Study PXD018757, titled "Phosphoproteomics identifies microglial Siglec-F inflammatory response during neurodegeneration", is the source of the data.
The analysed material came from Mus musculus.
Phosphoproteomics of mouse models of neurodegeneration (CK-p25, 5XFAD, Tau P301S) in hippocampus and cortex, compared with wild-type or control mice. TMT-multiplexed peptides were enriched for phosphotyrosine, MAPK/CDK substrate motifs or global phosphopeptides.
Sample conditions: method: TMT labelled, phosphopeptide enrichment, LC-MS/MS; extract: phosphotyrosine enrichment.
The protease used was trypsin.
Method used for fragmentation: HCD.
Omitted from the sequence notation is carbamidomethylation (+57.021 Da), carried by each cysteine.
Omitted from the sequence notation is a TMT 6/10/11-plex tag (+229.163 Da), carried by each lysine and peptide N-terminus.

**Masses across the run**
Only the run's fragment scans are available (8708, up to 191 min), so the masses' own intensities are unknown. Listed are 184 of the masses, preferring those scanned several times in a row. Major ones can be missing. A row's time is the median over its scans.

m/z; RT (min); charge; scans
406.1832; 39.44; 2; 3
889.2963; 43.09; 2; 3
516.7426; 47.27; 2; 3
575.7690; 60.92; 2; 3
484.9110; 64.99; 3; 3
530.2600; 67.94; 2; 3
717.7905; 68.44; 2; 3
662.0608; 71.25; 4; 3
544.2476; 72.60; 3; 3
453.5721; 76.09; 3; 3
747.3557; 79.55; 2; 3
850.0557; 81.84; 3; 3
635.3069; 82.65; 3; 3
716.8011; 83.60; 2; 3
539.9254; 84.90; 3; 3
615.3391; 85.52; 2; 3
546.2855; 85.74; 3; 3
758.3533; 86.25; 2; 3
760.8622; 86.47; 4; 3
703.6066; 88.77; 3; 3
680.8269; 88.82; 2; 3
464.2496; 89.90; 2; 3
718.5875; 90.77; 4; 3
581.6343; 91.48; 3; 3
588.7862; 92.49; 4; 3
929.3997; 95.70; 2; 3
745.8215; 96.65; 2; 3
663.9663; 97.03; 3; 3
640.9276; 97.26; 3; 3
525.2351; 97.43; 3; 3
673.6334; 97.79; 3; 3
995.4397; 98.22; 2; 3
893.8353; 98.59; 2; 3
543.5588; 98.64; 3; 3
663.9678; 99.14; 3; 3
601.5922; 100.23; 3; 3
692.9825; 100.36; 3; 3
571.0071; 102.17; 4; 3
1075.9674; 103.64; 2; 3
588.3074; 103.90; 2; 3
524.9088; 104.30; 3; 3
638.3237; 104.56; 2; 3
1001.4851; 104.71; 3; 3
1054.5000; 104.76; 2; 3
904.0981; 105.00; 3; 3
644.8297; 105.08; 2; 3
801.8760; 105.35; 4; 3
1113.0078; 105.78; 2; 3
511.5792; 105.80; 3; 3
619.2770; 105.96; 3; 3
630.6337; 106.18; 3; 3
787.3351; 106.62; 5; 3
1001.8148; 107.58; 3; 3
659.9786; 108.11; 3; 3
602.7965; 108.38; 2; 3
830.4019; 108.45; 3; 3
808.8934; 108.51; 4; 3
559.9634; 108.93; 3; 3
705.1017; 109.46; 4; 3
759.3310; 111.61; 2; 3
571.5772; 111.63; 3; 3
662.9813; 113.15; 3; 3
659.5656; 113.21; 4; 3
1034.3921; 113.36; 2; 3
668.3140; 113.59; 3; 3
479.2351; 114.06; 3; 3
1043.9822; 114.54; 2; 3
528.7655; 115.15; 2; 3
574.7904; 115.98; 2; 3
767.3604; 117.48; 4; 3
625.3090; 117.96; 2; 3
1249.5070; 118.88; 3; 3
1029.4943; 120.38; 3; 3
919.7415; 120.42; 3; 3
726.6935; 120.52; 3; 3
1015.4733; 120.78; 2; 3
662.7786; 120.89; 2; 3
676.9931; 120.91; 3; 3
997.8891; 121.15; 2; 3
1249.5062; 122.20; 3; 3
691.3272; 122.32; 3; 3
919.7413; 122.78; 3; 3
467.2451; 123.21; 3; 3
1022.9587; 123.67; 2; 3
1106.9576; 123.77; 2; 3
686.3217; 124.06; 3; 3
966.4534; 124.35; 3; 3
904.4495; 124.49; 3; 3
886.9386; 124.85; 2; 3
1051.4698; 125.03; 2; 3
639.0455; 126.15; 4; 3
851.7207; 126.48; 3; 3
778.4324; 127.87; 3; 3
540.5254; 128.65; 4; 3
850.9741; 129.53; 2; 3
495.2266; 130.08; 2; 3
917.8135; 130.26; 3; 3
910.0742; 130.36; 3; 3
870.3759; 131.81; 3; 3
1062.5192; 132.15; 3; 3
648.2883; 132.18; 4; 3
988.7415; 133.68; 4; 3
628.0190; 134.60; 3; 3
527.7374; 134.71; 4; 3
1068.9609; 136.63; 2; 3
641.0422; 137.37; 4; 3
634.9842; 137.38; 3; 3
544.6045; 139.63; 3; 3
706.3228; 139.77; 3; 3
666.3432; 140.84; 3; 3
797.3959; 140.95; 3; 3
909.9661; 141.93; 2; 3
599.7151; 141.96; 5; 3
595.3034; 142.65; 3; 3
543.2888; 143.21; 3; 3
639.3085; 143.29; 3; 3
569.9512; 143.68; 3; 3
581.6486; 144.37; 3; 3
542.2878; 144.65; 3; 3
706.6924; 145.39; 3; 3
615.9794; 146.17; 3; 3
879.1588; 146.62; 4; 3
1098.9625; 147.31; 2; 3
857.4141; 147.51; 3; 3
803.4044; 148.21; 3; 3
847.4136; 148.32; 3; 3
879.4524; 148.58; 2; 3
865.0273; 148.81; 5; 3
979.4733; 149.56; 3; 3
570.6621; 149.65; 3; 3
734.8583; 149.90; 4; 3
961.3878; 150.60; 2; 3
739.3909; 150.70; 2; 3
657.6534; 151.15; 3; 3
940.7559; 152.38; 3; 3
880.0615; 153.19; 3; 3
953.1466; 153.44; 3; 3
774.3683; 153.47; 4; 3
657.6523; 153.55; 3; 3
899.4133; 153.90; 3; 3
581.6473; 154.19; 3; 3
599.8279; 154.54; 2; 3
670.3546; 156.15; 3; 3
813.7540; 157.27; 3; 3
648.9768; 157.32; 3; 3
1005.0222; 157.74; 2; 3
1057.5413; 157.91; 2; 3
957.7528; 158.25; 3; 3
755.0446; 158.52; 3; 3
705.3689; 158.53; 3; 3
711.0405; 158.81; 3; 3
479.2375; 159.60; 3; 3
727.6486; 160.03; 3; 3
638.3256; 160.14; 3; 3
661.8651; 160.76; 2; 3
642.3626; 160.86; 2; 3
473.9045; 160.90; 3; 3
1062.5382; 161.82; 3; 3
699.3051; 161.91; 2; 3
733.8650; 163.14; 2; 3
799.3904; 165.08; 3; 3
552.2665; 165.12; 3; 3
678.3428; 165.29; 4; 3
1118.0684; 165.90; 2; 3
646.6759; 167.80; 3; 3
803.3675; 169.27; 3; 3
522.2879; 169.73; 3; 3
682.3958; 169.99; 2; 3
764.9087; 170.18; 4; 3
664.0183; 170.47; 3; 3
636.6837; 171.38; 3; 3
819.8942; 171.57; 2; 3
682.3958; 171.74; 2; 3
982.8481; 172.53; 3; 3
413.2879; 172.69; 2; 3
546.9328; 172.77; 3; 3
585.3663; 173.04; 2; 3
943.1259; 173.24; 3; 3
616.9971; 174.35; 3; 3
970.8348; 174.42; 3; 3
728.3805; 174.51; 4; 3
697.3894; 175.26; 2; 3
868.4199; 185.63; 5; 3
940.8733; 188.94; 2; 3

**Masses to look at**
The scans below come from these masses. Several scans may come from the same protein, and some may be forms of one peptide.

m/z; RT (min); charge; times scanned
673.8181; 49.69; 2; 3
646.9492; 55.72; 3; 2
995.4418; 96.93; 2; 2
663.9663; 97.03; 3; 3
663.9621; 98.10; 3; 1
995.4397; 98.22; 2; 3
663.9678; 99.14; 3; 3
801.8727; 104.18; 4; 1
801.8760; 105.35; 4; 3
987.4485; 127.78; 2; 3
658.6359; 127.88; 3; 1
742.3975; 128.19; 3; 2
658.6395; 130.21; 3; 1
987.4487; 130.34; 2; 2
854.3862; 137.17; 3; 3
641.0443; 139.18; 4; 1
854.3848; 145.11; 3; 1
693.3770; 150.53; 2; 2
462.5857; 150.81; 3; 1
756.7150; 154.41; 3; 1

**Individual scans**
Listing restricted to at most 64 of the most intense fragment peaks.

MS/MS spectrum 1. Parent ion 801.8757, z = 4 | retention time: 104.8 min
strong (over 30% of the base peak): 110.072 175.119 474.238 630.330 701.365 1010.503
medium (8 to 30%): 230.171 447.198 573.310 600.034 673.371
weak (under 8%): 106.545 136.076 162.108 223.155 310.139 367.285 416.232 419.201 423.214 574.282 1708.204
Fragment annotation:
175.119	y1
474.238	b2
573.310	b3
630.330	b4
701.365	b5
1010.503	b8
574.282	b9^2
673.371	a5
310.139	PPD internal
423.214	WVH internal
447.198	PPDH internal
110.072	immonium H
136.076	immonium Y
230.171	cleaved tag
Shortlist: {"EDVGAPPDHLWVHQEGVY[Phospho]RDEYQR": "about even", "EDVGAPPDHLWVHQEGVYRDEY[Phospho]QR": "less likely"}
Positional isomers that this scan does not fully resolve.

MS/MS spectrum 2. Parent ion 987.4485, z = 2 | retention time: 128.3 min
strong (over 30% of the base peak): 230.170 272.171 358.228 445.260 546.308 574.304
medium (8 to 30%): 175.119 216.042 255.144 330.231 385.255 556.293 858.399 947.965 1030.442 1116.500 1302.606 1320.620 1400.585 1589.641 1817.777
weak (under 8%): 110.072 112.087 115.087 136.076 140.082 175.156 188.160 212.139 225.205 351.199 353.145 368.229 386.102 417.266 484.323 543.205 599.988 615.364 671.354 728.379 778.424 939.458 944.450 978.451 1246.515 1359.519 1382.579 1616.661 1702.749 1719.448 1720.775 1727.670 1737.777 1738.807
Fragment annotation:
175.119	y1
272.171	y2
385.255	y3
484.323	y4
615.364	y5
858.399	y6
1030.442	y8
1246.515	y10
1400.585	y12
1616.661	y14
358.228	b1
445.260	b2
574.304	b3
671.354	b4
728.379	b5
944.450	b7
1116.500	b9
1359.519	b10
1589.641	b12
255.144	y2-NH3
368.229	y3-NH3
1382.579	y12-H2O
556.293	b3-H2O
330.231	a1
417.266	a2
546.308	a3
543.205	PGSEGD internal
112.087	immonium R-NH3
136.076	immonium Y
216.042	immonium Y(ph)
230.170	cleaved tag
Shortlist: {"QSEPGSEGDY[Phospho]MVLPR": "almost certain"}

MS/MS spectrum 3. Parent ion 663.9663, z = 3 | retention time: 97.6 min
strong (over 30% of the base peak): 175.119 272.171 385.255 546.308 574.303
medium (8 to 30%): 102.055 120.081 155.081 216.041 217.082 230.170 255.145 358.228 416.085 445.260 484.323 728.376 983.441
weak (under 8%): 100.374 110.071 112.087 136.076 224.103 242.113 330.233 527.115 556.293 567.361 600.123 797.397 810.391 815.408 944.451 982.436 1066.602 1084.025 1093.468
Compared with scan 2, the neutral mass is about 15.99 Da heavier. The peaks in common include scan 2's b2, b3, b5, b7, y1, y2, y3 and y4.
Fragment annotation:
175.119	y1
272.171	y2
385.255	y3
484.323	y4
358.228	b1
445.260	b2
574.303	b3
728.376	b5
815.408	b6
944.451	b7
255.145	y2-NH3
567.361	y5-CH4SO
810.391	y6-CH4SO
982.436	y8-CH4SO
556.293	b3-H2O
797.397	b6-H2O
330.233	a1
546.308	a3
155.081	PG internal
217.082	SE internal
224.103	PGS-H2O internal
242.113	PGS internal
416.085	GDY[Phospho] internal
102.055	immonium E
112.087	immonium R-NH3
136.076	immonium Y
216.041	immonium Y(ph)
230.170	cleaved tag
983.441	y8-CH4SO isotope
Shortlist: {"QSEPGSEGDY[Phospho]M[Oxidation]VLPR": "almost certain"}

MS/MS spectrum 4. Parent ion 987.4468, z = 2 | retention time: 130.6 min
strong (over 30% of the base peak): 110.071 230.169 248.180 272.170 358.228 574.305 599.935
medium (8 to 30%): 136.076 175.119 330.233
The same precursor as scan 2, but 2 min later. The peaks in common include scan 2's b1, b3, y1 and y2.
Fragment annotation:
175.119	y1
272.170	y2
358.228	b1
574.305	b3
330.233	a1
136.076	immonium Y
230.169	cleaved tag
Shortlist: {"QSEPGSEGDY[Phospho]MVLPR": "more likely than not", "QSEPGS[Phospho]EGDYMVLPR": "less likely"}
Positional isomers that this scan does not fully resolve.

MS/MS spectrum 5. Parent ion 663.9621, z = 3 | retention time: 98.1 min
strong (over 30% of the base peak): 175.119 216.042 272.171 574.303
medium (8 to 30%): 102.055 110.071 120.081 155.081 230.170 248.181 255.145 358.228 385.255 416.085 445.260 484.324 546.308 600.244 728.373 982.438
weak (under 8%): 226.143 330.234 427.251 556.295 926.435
Fragment annotation:
175.119	y1
272.171	y2
385.255	y3
484.324	y4
358.228	b1
445.260	b2
574.303	b3
728.373	b5
255.145	y2-NH3
982.438	y8-CH4SO
427.251	b2-H2O
556.295	b3-H2O
926.435	b7-H2O
330.234	a1
546.308	a3
155.081	PG internal
416.085	GDY[Phospho] internal
102.055	immonium E
216.042	immonium Y(ph)
230.170	cleaved tag
Shortlist: {"QSEPGSEGDY[Phospho]M[Oxidation]VLPR": "about even", "QSEPGS[Phospho]EGDYM[Oxidation]VLPR": "about even"}
Positional isomers that this scan does not fully resolve.

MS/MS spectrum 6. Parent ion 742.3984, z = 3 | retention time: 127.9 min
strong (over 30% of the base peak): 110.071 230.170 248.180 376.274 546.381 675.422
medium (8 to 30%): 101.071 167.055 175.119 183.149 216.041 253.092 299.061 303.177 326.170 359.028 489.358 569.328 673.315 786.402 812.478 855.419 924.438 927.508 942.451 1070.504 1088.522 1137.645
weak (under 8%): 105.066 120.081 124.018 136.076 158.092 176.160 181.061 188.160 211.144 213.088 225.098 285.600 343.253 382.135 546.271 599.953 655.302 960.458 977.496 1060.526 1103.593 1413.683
Fragment annotation:
376.274	y1
489.358	y2
546.381	y3
675.422	y4
812.478	y5
927.508	y6
1137.645	y8
569.328	y8^2
343.253	b1
673.315	b3
786.402	b4
960.458	b6
1088.522	b7
1413.683	b10
655.302	b3-H2O
855.419	b5-H2O
942.451	b6-H2O
1070.504	b7-H2O
1060.526	a7
183.149	PI-CO internal
211.144	PI internal
225.098	DH-CO internal
253.092	DH internal
326.170	PID internal
382.135	DHE internal
101.071	immonium Q
110.071	immonium H
136.076	immonium Y
216.041	immonium Y(ph)
230.170	cleaved tag
Shortlist: {"IY[Phospho]SLSSQPIDHEGIK": "almost certain"}

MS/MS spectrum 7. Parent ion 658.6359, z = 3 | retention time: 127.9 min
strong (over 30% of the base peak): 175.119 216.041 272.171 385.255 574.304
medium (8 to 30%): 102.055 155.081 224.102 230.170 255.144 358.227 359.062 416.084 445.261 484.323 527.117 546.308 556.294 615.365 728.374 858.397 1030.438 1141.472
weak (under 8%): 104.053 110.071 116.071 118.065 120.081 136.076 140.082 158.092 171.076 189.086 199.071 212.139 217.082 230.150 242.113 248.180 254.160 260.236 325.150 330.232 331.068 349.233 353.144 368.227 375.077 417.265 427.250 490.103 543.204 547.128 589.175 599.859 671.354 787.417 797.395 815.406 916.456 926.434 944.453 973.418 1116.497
Same neutral mass as scan 2, at another charge and at about the same time. Shared peaks include that scan's b9, y1, y2, y3, y4, y5, y6 and y8.
Fragment annotation:
175.119	y1
272.171	y2
385.255	y3
484.323	y4
615.365	y5
858.397	y6
973.418	y7
1030.438	y8
358.227	b1
445.261	b2
574.304	b3
671.354	b4
728.374	b5
815.406	b6
944.453	b7
1116.497	b9
158.092	y1-NH3
254.160	y2-H2O
255.144	y2-NH3
368.227	y3-NH3
1141.472	y9-H2O
427.250	b2-H2O
556.294	b3-H2O
797.395	b6-H2O
926.434	b7-H2O
330.232	a1
417.265	a2
546.308	a3
787.417	a6
916.456	a7
155.081	PG internal
189.086	SE-CO internal
199.071	SE-H2O internal
217.082	SE internal
224.102	PGS-H2O internal
242.113	PGS internal
331.068	DY[Phospho]-CO internal
359.062	DY[Phospho] internal
375.077	Y[Phospho]M internal
416.084	GDY[Phospho] internal
490.103	DY[Phospho]M internal
543.204	PGSEGD internal
547.128	GDY[Phospho]M internal
589.175	DY[Phospho]MV internal
102.055	immonium E
104.053	immonium M
136.076	immonium Y
216.041	immonium Y(ph)
230.170	cleaved tag
Shortlist: {"QSEPGSEGDY[Phospho]MVLPR": "almost certain"}

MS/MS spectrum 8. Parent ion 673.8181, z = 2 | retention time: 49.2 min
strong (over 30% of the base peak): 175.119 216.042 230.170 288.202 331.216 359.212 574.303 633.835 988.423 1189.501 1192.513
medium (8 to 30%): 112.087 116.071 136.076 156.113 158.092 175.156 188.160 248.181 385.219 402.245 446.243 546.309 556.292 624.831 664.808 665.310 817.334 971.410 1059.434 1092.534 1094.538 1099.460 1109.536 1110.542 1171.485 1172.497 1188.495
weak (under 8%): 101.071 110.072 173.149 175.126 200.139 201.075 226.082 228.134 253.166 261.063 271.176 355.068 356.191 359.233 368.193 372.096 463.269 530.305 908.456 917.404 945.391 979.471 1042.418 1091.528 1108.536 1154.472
Fragment annotation:
175.119	y1
288.202	y2
402.245	y3
530.305	y4
988.423	y7
359.212	b1
446.243	b2
574.303	b3
817.334	b4
945.391	b5
1059.434	b6
158.092	y1-NH3
271.176	y2-NH3
385.219	y3-NH3
556.292	b3-H2O
331.216	a1
546.309	a3
624.831	precursor-H3PO4^2
664.808	precursor-H2O^2
665.310	precursor-NH3^2
200.139	NL-CO internal
228.134	NL internal
356.191	QNL internal
372.096	QY[Phospho] internal
101.071	immonium Q
112.087	immonium R-NH3
136.076	immonium Y
216.042	immonium Y(ph)
230.170	cleaved tag
Shortlist: {"ESQY[Phospho]QNLR": "almost certain"}

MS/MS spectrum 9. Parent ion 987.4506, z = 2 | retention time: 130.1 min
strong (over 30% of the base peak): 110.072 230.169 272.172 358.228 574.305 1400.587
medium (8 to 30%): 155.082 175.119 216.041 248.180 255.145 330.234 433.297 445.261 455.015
The same neutral mass as scan 7, in a different charge state, but 2 min later. Recurring here: that scan's b1, b2, b3, y1 and y2.
Fragment annotation:
175.119	y1
272.172	y2
1400.587	y12
358.228	b1
445.261	b2
574.305	b3
255.145	y2-NH3
330.234	a1
155.082	PG internal
216.041	immonium Y(ph)
230.169	cleaved tag
Shortlist: {"QSEPGSEGDY[Phospho]MVLPR": "highly likely", "QSEPGS[Phospho]EGDYMVLPR": "less likely"}
Positional isomers that this scan does not fully resolve.

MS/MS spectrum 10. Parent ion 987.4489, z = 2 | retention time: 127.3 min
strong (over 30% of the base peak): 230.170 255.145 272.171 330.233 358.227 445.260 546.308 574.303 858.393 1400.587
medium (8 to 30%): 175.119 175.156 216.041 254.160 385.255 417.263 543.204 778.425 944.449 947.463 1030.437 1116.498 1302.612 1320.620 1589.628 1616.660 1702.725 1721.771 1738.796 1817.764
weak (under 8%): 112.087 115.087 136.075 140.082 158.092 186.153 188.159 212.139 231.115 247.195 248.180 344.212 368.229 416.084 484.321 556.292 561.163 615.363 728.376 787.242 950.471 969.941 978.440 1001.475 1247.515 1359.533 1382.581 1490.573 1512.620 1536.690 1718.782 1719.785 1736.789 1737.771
The same precursor as scan 2. Recurring here: that scan's y2, y3, y4, y5, y6, y8, y12 and y14.
Fragment annotation:
175.119	y1
272.171	y2
385.255	y3
484.321	y4
615.363	y5
858.393	y6
1030.437	y8
1400.587	y12
1616.660	y14
358.227	b1
445.260	b2
574.303	b3
728.376	b5
944.449	b7
1001.475	b8
1116.498	b9
1359.533	b10
1490.573	b11
1589.628	b12
1702.725	b13
158.092	y1-NH3
254.160	y2-H2O
255.145	y2-NH3
368.229	y3-NH3
1382.581	y12-H2O
556.292	b3-H2O
330.233	a1
417.263	a2
546.308	a3
978.440	precursor-H2O^2
231.115	MV internal
416.084	GDY[Phospho] internal
543.204	PGSEGD internal
112.087	immonium R-NH3
136.075	immonium Y
216.041	immonium Y(ph)
230.170	cleaved tag
Shortlist: {"QSEPGSEGDY[Phospho]MVLPR": "almost certain"}

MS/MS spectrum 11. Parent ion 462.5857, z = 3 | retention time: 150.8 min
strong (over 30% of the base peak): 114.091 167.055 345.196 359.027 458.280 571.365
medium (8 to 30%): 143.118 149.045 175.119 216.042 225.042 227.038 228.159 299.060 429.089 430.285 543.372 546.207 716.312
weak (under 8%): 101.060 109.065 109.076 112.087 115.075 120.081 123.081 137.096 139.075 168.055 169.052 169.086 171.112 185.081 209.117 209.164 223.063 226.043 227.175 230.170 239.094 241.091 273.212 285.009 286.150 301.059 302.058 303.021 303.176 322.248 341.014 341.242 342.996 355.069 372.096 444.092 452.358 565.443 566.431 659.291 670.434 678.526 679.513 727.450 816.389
Fragment annotation:
175.119	y1
303.176	y2
546.207	y3
659.291	y4
716.312	y5
345.196	b1
458.280	b2
571.365	b3
670.434	b4
727.450	b5
286.150	y2-NH3
430.285	a2
543.372	a3
112.087	immonium R-NH3
216.042	immonium Y(ph)
230.170	cleaved tag
Shortlist: {"DLLVGIY[Phospho]QR": "almost certain"}

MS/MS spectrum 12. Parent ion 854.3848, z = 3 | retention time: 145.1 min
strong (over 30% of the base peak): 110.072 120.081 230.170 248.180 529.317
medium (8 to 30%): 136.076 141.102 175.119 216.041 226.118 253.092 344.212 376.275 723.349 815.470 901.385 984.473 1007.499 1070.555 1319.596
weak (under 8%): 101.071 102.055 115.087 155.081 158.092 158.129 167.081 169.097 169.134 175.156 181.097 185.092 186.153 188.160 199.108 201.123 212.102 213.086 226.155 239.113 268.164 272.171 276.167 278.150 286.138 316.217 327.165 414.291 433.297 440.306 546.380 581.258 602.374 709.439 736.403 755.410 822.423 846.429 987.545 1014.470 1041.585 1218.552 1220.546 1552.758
Fragment annotation:
175.119	y1
276.167	y2
414.291	b2
529.317	b3
755.410	b5
1007.499	b7
158.092	y1-NH3
901.385	y7-H3PO4
1014.470	y8-H3PO4
1218.552	y10-H3PO4
1319.596	y11-H3PO4
102.055	immonium E
110.072	immonium H
120.081	immonium F
136.076	immonium Y
216.041	immonium Y(ph)
230.170	cleaved tag
Shortlist: {"IADPEHDHTGFLT[Phospho]EY[Phospho]VATR": "highly likely", "IADPEHDHTGFLTEY[Phospho]VAT[Phospho]R": "less likely"}
Positional isomers that this scan does not fully resolve.

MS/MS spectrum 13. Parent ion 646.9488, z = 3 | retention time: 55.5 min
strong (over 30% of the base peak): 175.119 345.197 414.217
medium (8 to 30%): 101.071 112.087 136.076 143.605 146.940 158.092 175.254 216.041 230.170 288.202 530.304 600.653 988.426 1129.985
Compared with scan 8, the neutral mass is about 592.20 Da heavier. The peaks in common include scan 8's y1, y2, y4 and y7.
Fragment annotation:
175.119	y1
288.202	y2
530.304	y4
988.426	y7
345.197	b1
158.092	y1-NH3
414.217	b2-H3PO4
101.071	immonium Q
112.087	immonium R-NH3
136.076	immonium Y
216.041	immonium Y(ph)
230.170	cleaved tag
Shortlist: {"DS[Phospho]PGRESQY[Phospho]QNLR": "highly likely"}

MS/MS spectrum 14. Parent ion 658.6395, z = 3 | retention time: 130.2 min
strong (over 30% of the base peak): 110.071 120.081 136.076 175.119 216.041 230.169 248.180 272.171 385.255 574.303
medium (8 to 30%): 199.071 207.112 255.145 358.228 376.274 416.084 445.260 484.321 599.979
Same neutral mass as scan 9, in a different charge state and at about the same time. Shared peaks include scan 9's b1, b2, b3, y1 and y2.
Fragment annotation:
175.119	y1
272.171	y2
385.255	y3
484.321	y4
358.228	b1
445.260	b2
574.303	b3
255.145	y2-NH3
416.084	GDY[Phospho] internal
136.076	immonium Y
216.041	immonium Y(ph)
230.169	cleaved tag
Shortlist: {"QSEPGSEGDY[Phospho]MVLPR": "highly likely", "QSEPGS[Phospho]EGDYMVLPR": "less likely"}
Positional isomers that this scan does not fully resolve.

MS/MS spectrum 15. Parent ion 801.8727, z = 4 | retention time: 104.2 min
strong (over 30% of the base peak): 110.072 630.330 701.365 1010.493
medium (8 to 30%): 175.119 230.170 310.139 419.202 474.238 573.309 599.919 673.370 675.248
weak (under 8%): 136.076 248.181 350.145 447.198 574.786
Fragment annotation:
175.119	y1
675.248	y4
474.238	b2
573.309	b3
630.330	b4
701.365	b5
1010.493	b8
673.370	a5
310.139	PPD internal
350.145	PDH internal
447.198	PPDH internal
110.072	immonium H
136.076	immonium Y
230.170	cleaved tag
Shortlist: {"EDVGAPPDHLWVHQEGVYRDEY[Phospho]QR": "more likely than not", "EDVGAPPDHLWVHQEGVY[Phospho]RDEYQR": "less likely"}
Positional isomers that this scan does not fully resolve.

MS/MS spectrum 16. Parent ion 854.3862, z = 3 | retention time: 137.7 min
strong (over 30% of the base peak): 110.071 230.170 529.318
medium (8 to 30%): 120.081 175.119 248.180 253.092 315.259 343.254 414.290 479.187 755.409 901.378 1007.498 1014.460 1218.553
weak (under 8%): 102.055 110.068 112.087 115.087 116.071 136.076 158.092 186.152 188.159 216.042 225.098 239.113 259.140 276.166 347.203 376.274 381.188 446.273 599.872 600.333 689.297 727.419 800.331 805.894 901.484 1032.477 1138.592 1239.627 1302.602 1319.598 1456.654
The same precursor as scan 12, but 7 min earlier. Shared peaks include scan 12's b2, b3, b5, b7, y1 and y2.
Fragment annotation:
175.119	y1
276.166	y2
347.203	y3
446.273	y4
689.297	y5
343.254	b1
414.290	b2
529.318	b3
755.409	b5
1007.498	b7
158.092	y1-NH3
259.140	y2-NH3
800.331	y6-H2O
901.378	y7-H3PO4
1014.460	y8-H3PO4
1218.553	y10-H3PO4
1319.598	y11-H3PO4
1456.654	y12-H3PO4
315.259	a1
727.419	a5
225.098	HD-CO internal
239.113	HT internal
253.092	HD internal
479.187	DPEH internal
102.055	immonium E
110.071	immonium H
112.087	immonium R-NH3
120.081	immonium F
136.076	immonium Y
216.042	immonium Y(ph)
230.170	cleaved tag
Shortlist: {"IADPEHDHTGFLT[Phospho]EY[Phospho]VATR": "almost certain"}

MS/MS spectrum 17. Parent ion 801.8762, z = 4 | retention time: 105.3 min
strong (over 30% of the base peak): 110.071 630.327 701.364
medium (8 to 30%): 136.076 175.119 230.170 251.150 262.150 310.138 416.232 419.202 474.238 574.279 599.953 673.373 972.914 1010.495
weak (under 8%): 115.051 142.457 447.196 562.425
Fragment annotation:
175.119	y1
972.914	y14^2
474.238	b2
630.327	b4
701.364	b5
1010.495	b8
574.279	b9^2
673.373	a5
251.150	HL internal
310.138	PPD internal
447.196	PPDH internal
110.071	immonium H
136.076	immonium Y
230.170	cleaved tag
Shortlist: {"EDVGAPPDHLWVHQEGVY[Phospho]RDEYQR": "about even", "EDVGAPPDHLWVHQEGVYRDEY[Phospho]QR": "less likely"}
Positional isomers that this scan does not fully resolve.

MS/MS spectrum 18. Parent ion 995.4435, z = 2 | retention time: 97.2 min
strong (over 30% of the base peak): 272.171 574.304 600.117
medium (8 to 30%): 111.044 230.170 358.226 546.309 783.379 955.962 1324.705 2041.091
The same neutral mass as scan 3, at another charge and at about the same time. Shared peaks include scan 3's b1, b3 and y2.
Fragment annotation:
272.171	y2
358.226	b1
574.304	b3
546.309	a3
230.170	cleaved tag
Shortlist: {"QSEPGSEGDY[Phospho]M[Oxidation]VLPR": "about even", "QSEPGS[Phospho]EGDYM[Oxidation]VLPR": "less likely"}
Positional isomers that this scan does not fully resolve.

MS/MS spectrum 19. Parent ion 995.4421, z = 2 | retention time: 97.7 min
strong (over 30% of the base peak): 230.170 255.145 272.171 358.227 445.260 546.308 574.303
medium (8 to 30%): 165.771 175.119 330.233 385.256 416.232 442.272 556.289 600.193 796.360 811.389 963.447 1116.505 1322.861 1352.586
The same neutral mass as scan 3, in a different charge state and at about the same time. Shared peaks include that scan's b1, b2, b3, y1, y2 and y3.
Fragment annotation:
175.119	y1
272.171	y2
385.256	y3
358.227	b1
445.260	b2
574.303	b3
1116.505	b9
255.145	y2-NH3
1352.586	y12-CH4SO
556.289	b3-H2O
330.233	a1
546.308	a3
963.447	precursor-CH4SO^2
230.170	cleaved tag
Shortlist: {"QSEPGSEGDY[Phospho]M[Oxidation]VLPR": "highly likely"}

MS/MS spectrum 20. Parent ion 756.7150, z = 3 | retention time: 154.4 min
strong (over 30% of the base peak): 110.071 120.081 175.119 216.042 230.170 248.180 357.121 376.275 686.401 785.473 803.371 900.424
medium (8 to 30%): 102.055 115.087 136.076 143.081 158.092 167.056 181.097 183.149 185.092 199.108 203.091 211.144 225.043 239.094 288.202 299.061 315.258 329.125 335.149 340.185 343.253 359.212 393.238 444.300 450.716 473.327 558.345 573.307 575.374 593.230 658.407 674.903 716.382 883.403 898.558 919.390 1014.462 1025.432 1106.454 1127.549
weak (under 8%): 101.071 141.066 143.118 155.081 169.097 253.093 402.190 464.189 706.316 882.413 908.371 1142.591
Fragment annotation:
175.119	y1
335.149	y2
464.189	y3
593.230	y4
706.316	y5
803.371	y6
402.190	y6^2
900.424	y7
450.716	y7^2
1014.462	y8
1127.549	y9
343.253	b1
444.300	b2
558.345	b3
686.401	b4
785.473	b5
898.558	b6
158.092	y1-NH3
882.413	y7-H2O
883.403	y7-NH3
315.258	a1
658.407	a4
183.149	PI-CO internal
211.144	PI internal
329.125	IY[Phospho]-CO internal
340.185	PIE internal
357.121	IY[Phospho] internal
101.071	immonium Q
102.055	immonium E
136.076	immonium Y
216.042	immonium Y(ph)
230.170	cleaved tag
Shortlist: {"ITNQVIY[Phospho]LNPPIEECR": "almost certain"}

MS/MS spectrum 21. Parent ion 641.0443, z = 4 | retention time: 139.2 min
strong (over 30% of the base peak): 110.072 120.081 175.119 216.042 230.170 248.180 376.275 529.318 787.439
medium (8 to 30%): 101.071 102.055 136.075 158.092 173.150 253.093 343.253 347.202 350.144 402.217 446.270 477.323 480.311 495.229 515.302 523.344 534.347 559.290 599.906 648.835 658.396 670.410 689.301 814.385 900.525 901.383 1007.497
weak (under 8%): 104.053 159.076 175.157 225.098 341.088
Same neutral mass as scan 16, in a different charge state. The peaks in common include that scan's b1, b3, b7, y1, y3, y4 and y5.
Fragment annotation:
175.119	y1
347.202	y3
446.270	y4
689.301	y5
343.253	b1
529.318	b3
1007.497	b7
158.092	y1-NH3
901.383	y7-H3PO4
102.055	immonium E
110.072	immonium H
120.081	immonium F
136.075	immonium Y
216.042	immonium Y(ph)
230.170	cleaved tag
Shortlist: {"IADPEHDHTGFLT[Phospho]EY[Phospho]VATR": "more likely than not", "IADPEHDHT[Phospho]GFLTEY[Phospho]VATR": "less likely"}
Positional isomers that this scan does not fully resolve.

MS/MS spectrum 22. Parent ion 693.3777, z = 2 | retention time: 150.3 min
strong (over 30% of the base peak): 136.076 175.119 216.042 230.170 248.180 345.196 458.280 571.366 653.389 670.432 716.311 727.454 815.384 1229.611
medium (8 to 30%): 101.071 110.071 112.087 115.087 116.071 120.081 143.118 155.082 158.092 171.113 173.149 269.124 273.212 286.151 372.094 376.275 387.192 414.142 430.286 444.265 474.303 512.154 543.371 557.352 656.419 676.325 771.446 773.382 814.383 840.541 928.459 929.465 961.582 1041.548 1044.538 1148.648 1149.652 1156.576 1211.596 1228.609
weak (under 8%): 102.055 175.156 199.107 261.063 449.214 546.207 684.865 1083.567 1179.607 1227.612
Same neutral mass as scan 11, at another charge. Recurring here: that scan's b1, b2, b3, b4, b5, y1, y3 and y5.
Fragment annotation:
175.119	y1
546.207	y3
716.311	y5
815.384	y6
928.459	y7
1041.548	y8
345.196	b1
458.280	b2
571.366	b3
670.432	b4
727.454	b5
840.541	b6
1083.567	b7
158.092	y1-NH3
286.151	y2-NH3
430.286	a2
543.371	a3
684.865	precursor-NH3^2
143.118	GI-CO internal
171.113	GI internal
372.094	Y[Phospho]Q internal
414.142	GIY[Phospho] internal
101.071	immonium Q
112.087	immonium R-NH3
136.076	immonium Y
216.042	immonium Y(ph)
230.170	cleaved tag
929.465	y7 isotope
Shortlist: {"DLLVGIY[Phospho]QR": "almost certain"}

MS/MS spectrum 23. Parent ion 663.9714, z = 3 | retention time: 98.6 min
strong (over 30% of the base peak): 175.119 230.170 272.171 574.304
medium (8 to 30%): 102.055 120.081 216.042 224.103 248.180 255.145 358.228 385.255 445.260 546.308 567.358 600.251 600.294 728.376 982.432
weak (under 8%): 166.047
The same precursor as scan 3. Recurring here: that scan's b1, b2, b3, b5, y1, y2 and y3.
Fragment annotation:
175.119	y1
272.171	y2
385.255	y3
358.228	b1
445.260	b2
574.304	b3
728.376	b5
255.145	y2-NH3
567.358	y5-CH4SO
982.432	y8-CH4SO
546.308	a3
102.055	immonium E
216.042	immonium Y(ph)
230.170	cleaved tag
Shortlist: {"QSEPGSEGDY[Phospho]M[Oxidation]VLPR": "more likely than not", "QSEPGS[Phospho]EGDYM[Oxidation]VLPR": "less likely"}
Positional isomers that this scan does not fully resolve.

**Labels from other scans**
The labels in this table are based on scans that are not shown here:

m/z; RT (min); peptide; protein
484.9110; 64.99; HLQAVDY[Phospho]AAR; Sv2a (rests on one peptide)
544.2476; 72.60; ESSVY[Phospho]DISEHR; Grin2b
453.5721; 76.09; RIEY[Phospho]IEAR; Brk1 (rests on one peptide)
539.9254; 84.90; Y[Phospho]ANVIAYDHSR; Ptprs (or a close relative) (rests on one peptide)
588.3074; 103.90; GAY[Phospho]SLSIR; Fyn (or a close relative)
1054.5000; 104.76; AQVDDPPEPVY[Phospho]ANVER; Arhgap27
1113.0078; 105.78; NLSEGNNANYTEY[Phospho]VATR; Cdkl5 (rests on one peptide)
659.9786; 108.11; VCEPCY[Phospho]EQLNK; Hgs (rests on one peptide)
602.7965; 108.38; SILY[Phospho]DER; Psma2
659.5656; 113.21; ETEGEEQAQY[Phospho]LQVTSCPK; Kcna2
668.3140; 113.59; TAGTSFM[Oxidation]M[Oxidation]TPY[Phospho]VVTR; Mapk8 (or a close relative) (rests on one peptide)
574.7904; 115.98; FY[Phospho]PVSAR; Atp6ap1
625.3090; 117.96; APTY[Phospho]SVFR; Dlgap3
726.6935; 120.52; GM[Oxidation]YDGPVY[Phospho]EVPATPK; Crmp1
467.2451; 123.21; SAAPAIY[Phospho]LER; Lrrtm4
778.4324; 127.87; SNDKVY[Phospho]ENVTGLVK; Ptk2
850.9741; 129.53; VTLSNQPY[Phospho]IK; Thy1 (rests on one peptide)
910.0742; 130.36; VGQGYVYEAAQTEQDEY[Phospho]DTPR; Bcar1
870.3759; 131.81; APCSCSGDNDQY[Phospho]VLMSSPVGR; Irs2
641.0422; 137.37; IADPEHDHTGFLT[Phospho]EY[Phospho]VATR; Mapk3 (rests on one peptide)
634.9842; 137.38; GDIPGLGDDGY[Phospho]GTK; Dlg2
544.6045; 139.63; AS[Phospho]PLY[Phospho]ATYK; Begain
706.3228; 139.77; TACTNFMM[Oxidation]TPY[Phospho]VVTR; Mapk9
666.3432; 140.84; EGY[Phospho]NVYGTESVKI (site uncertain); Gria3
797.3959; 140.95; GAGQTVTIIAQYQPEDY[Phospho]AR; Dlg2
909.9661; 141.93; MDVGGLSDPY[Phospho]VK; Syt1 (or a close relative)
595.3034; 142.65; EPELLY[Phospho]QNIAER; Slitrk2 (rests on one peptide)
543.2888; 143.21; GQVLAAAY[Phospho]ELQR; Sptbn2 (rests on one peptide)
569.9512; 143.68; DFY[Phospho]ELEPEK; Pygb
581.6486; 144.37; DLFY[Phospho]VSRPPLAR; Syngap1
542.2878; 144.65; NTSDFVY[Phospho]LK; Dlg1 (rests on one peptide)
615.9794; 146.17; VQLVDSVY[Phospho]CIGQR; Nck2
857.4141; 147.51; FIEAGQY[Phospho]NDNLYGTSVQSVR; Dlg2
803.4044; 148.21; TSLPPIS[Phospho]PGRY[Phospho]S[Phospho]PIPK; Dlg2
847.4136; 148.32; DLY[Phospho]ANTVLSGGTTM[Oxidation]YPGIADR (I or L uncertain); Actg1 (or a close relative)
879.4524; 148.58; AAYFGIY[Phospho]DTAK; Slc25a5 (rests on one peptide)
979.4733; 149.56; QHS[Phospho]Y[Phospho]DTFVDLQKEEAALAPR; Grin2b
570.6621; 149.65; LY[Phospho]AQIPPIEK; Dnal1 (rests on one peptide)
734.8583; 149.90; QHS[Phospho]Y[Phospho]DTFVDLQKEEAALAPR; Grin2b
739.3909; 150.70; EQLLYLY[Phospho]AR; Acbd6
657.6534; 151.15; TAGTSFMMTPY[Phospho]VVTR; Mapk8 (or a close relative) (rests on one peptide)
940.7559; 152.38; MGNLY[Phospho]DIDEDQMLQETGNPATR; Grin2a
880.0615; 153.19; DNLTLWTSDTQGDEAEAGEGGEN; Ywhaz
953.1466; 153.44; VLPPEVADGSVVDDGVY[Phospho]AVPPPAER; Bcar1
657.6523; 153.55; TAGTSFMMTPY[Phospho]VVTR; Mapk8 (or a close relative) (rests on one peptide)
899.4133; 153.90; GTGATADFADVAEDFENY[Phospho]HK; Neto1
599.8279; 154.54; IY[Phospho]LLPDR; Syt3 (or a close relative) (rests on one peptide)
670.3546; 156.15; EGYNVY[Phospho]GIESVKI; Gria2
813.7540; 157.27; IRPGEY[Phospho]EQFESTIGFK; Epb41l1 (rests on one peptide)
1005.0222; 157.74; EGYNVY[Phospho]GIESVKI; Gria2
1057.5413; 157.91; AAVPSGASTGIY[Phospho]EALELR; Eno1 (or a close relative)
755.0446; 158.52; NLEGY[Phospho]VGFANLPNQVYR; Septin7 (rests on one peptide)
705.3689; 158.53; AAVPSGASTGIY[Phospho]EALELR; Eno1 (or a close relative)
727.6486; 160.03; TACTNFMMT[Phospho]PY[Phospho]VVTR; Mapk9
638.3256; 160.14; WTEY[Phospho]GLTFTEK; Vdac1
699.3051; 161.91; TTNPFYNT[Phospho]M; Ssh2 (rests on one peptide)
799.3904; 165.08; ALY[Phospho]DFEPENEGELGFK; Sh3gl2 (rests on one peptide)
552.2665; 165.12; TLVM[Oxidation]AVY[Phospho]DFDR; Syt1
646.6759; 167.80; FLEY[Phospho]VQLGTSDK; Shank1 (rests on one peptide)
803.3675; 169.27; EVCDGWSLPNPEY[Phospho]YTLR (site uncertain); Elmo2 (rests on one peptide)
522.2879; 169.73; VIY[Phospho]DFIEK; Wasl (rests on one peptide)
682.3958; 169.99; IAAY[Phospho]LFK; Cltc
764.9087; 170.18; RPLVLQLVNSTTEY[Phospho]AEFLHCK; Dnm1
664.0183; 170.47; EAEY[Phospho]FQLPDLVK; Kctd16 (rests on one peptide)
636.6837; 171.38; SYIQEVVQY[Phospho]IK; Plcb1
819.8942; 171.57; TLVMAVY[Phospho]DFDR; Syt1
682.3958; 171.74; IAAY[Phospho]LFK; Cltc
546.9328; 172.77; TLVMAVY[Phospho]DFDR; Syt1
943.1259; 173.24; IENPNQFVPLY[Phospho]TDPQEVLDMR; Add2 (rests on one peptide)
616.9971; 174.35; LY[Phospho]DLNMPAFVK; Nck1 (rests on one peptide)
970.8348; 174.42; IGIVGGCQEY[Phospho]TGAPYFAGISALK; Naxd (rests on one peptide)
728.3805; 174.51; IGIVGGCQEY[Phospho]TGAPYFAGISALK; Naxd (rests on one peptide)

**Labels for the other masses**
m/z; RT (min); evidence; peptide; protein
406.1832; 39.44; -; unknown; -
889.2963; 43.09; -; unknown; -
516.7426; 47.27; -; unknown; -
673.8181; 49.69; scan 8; ESQY[Phospho]QNLR; Iqsec2
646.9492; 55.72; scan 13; DS[Phospho]PGRESQY[Phospho]QNLR; Iqsec2
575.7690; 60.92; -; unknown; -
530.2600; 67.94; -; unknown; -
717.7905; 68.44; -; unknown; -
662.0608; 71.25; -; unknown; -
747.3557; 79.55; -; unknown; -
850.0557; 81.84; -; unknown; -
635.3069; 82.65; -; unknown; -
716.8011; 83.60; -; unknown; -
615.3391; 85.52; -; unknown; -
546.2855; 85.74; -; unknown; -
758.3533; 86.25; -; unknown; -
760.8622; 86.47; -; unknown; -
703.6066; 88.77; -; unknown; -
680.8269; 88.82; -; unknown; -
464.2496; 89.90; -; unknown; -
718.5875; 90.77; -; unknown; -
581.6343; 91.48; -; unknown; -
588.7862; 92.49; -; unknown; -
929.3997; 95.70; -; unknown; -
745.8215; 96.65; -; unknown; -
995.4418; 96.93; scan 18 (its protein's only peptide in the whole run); QSEPGSEGDY[Phospho]M[Oxidation]VLPR (uncertain); Adgrb2, if the peptide is right (rests on one peptide)
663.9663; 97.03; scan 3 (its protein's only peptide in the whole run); QSEPGSEGDY[Phospho]M[Oxidation]VLPR; Adgrb2 (rests on one peptide)
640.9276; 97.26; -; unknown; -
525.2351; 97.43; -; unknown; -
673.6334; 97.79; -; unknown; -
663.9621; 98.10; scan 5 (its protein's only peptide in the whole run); QSEPGSEGDY[Phospho]M[Oxidation]VLPR (site uncertain); Adgrb2 (rests on one peptide)
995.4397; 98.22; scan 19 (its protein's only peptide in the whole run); QSEPGSEGDY[Phospho]M[Oxidation]VLPR; Adgrb2 (rests on one peptide)
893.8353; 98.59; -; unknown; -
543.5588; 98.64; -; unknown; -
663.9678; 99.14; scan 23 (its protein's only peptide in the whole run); QSEPGSEGDY[Phospho]M[Oxidation]VLPR (site uncertain); Adgrb2 (rests on one peptide)
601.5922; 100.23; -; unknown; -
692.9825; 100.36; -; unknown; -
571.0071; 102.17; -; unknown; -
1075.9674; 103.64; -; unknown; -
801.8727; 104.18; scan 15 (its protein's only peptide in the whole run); EDVGAPPDHLWVHQEGVYRDEY[Phospho]QR (site uncertain); Mtcp1 (rests on one peptide)
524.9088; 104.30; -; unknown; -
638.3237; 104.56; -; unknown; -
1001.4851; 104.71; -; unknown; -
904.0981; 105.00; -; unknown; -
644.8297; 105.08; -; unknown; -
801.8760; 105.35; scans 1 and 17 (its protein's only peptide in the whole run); EDVGAPPDHLWVHQEGVY[Phospho]RDEYQR (site uncertain); Mtcp1 (rests on one peptide)
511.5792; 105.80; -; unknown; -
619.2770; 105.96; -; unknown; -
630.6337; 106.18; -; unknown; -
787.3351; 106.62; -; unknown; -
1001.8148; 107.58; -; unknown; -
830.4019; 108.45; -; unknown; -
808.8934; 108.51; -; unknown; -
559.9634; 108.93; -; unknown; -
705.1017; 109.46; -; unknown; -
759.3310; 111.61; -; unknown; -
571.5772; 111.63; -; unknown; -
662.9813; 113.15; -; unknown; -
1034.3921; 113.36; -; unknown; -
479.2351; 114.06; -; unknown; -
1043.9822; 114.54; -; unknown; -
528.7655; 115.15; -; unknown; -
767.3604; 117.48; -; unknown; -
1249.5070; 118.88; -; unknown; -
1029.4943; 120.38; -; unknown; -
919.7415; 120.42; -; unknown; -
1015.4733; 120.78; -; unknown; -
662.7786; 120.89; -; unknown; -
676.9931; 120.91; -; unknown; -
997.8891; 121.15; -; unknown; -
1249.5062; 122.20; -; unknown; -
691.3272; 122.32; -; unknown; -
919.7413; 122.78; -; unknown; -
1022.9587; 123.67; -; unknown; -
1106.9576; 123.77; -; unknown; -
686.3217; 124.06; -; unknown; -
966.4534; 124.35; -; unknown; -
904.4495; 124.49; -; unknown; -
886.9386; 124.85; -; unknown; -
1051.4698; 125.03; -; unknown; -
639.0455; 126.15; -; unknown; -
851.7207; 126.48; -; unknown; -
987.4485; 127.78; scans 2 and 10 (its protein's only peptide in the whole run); QSEPGSEGDY[Phospho]MVLPR; Adgrb2 (rests on one peptide)
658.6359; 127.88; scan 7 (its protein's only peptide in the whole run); QSEPGSEGDY[Phospho]MVLPR; Adgrb2 (rests on one peptide)
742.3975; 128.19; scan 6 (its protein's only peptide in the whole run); IY[Phospho]SLSSQPIDHEGIK; Pacs1 (rests on one peptide)
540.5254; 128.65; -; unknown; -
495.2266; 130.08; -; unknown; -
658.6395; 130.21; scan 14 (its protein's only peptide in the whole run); QSEPGSEGDY[Phospho]MVLPR (site uncertain); Adgrb2 (rests on one peptide)
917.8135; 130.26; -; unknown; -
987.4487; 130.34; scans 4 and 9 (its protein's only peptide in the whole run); QSEPGSEGDY[Phospho]MVLPR (site uncertain); Adgrb2 (rests on one peptide)
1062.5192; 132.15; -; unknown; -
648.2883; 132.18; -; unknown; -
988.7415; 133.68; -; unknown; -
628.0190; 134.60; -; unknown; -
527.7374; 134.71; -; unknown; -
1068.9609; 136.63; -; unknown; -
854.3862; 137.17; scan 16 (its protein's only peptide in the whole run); IADPEHDHTGFLT[Phospho]EY[Phospho]VATR; Mapk3 (rests on one peptide)
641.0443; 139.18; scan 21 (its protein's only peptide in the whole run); IADPEHDHTGFLT[Phospho]EY[Phospho]VATR (site uncertain); Mapk3 (rests on one peptide)
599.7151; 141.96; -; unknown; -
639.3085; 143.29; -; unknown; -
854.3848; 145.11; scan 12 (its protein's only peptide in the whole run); IADPEHDHTGFLT[Phospho]EY[Phospho]VATR (site uncertain); Mapk3 (rests on one peptide)
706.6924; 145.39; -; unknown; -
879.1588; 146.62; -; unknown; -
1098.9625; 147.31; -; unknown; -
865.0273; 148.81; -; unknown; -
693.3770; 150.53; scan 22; DLLVGIY[Phospho]QR; Iqsec2
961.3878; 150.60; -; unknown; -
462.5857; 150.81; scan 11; DLLVGIY[Phospho]QR; Iqsec2
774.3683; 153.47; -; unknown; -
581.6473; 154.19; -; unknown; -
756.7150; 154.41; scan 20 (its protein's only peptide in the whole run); ITNQVIY[Phospho]LNPPIEECR; Dync1h1 (rests on one peptide)
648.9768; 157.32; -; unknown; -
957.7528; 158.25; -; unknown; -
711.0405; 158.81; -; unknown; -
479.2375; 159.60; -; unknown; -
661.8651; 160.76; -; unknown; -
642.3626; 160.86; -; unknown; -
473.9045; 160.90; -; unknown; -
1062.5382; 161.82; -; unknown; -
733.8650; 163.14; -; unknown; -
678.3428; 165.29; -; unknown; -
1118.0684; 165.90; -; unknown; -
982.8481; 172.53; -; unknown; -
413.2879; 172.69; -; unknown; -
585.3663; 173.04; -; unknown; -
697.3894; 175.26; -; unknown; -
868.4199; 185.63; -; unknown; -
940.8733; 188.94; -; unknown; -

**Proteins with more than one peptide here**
- Scans 8, 11, 13 and 22: 3 peptides of IQ motif and SEC7 domain-containing protein 2 (Iqsec2, Q5DU25). These scans cover residues 81-93 and 917-925 of its 1478 residues.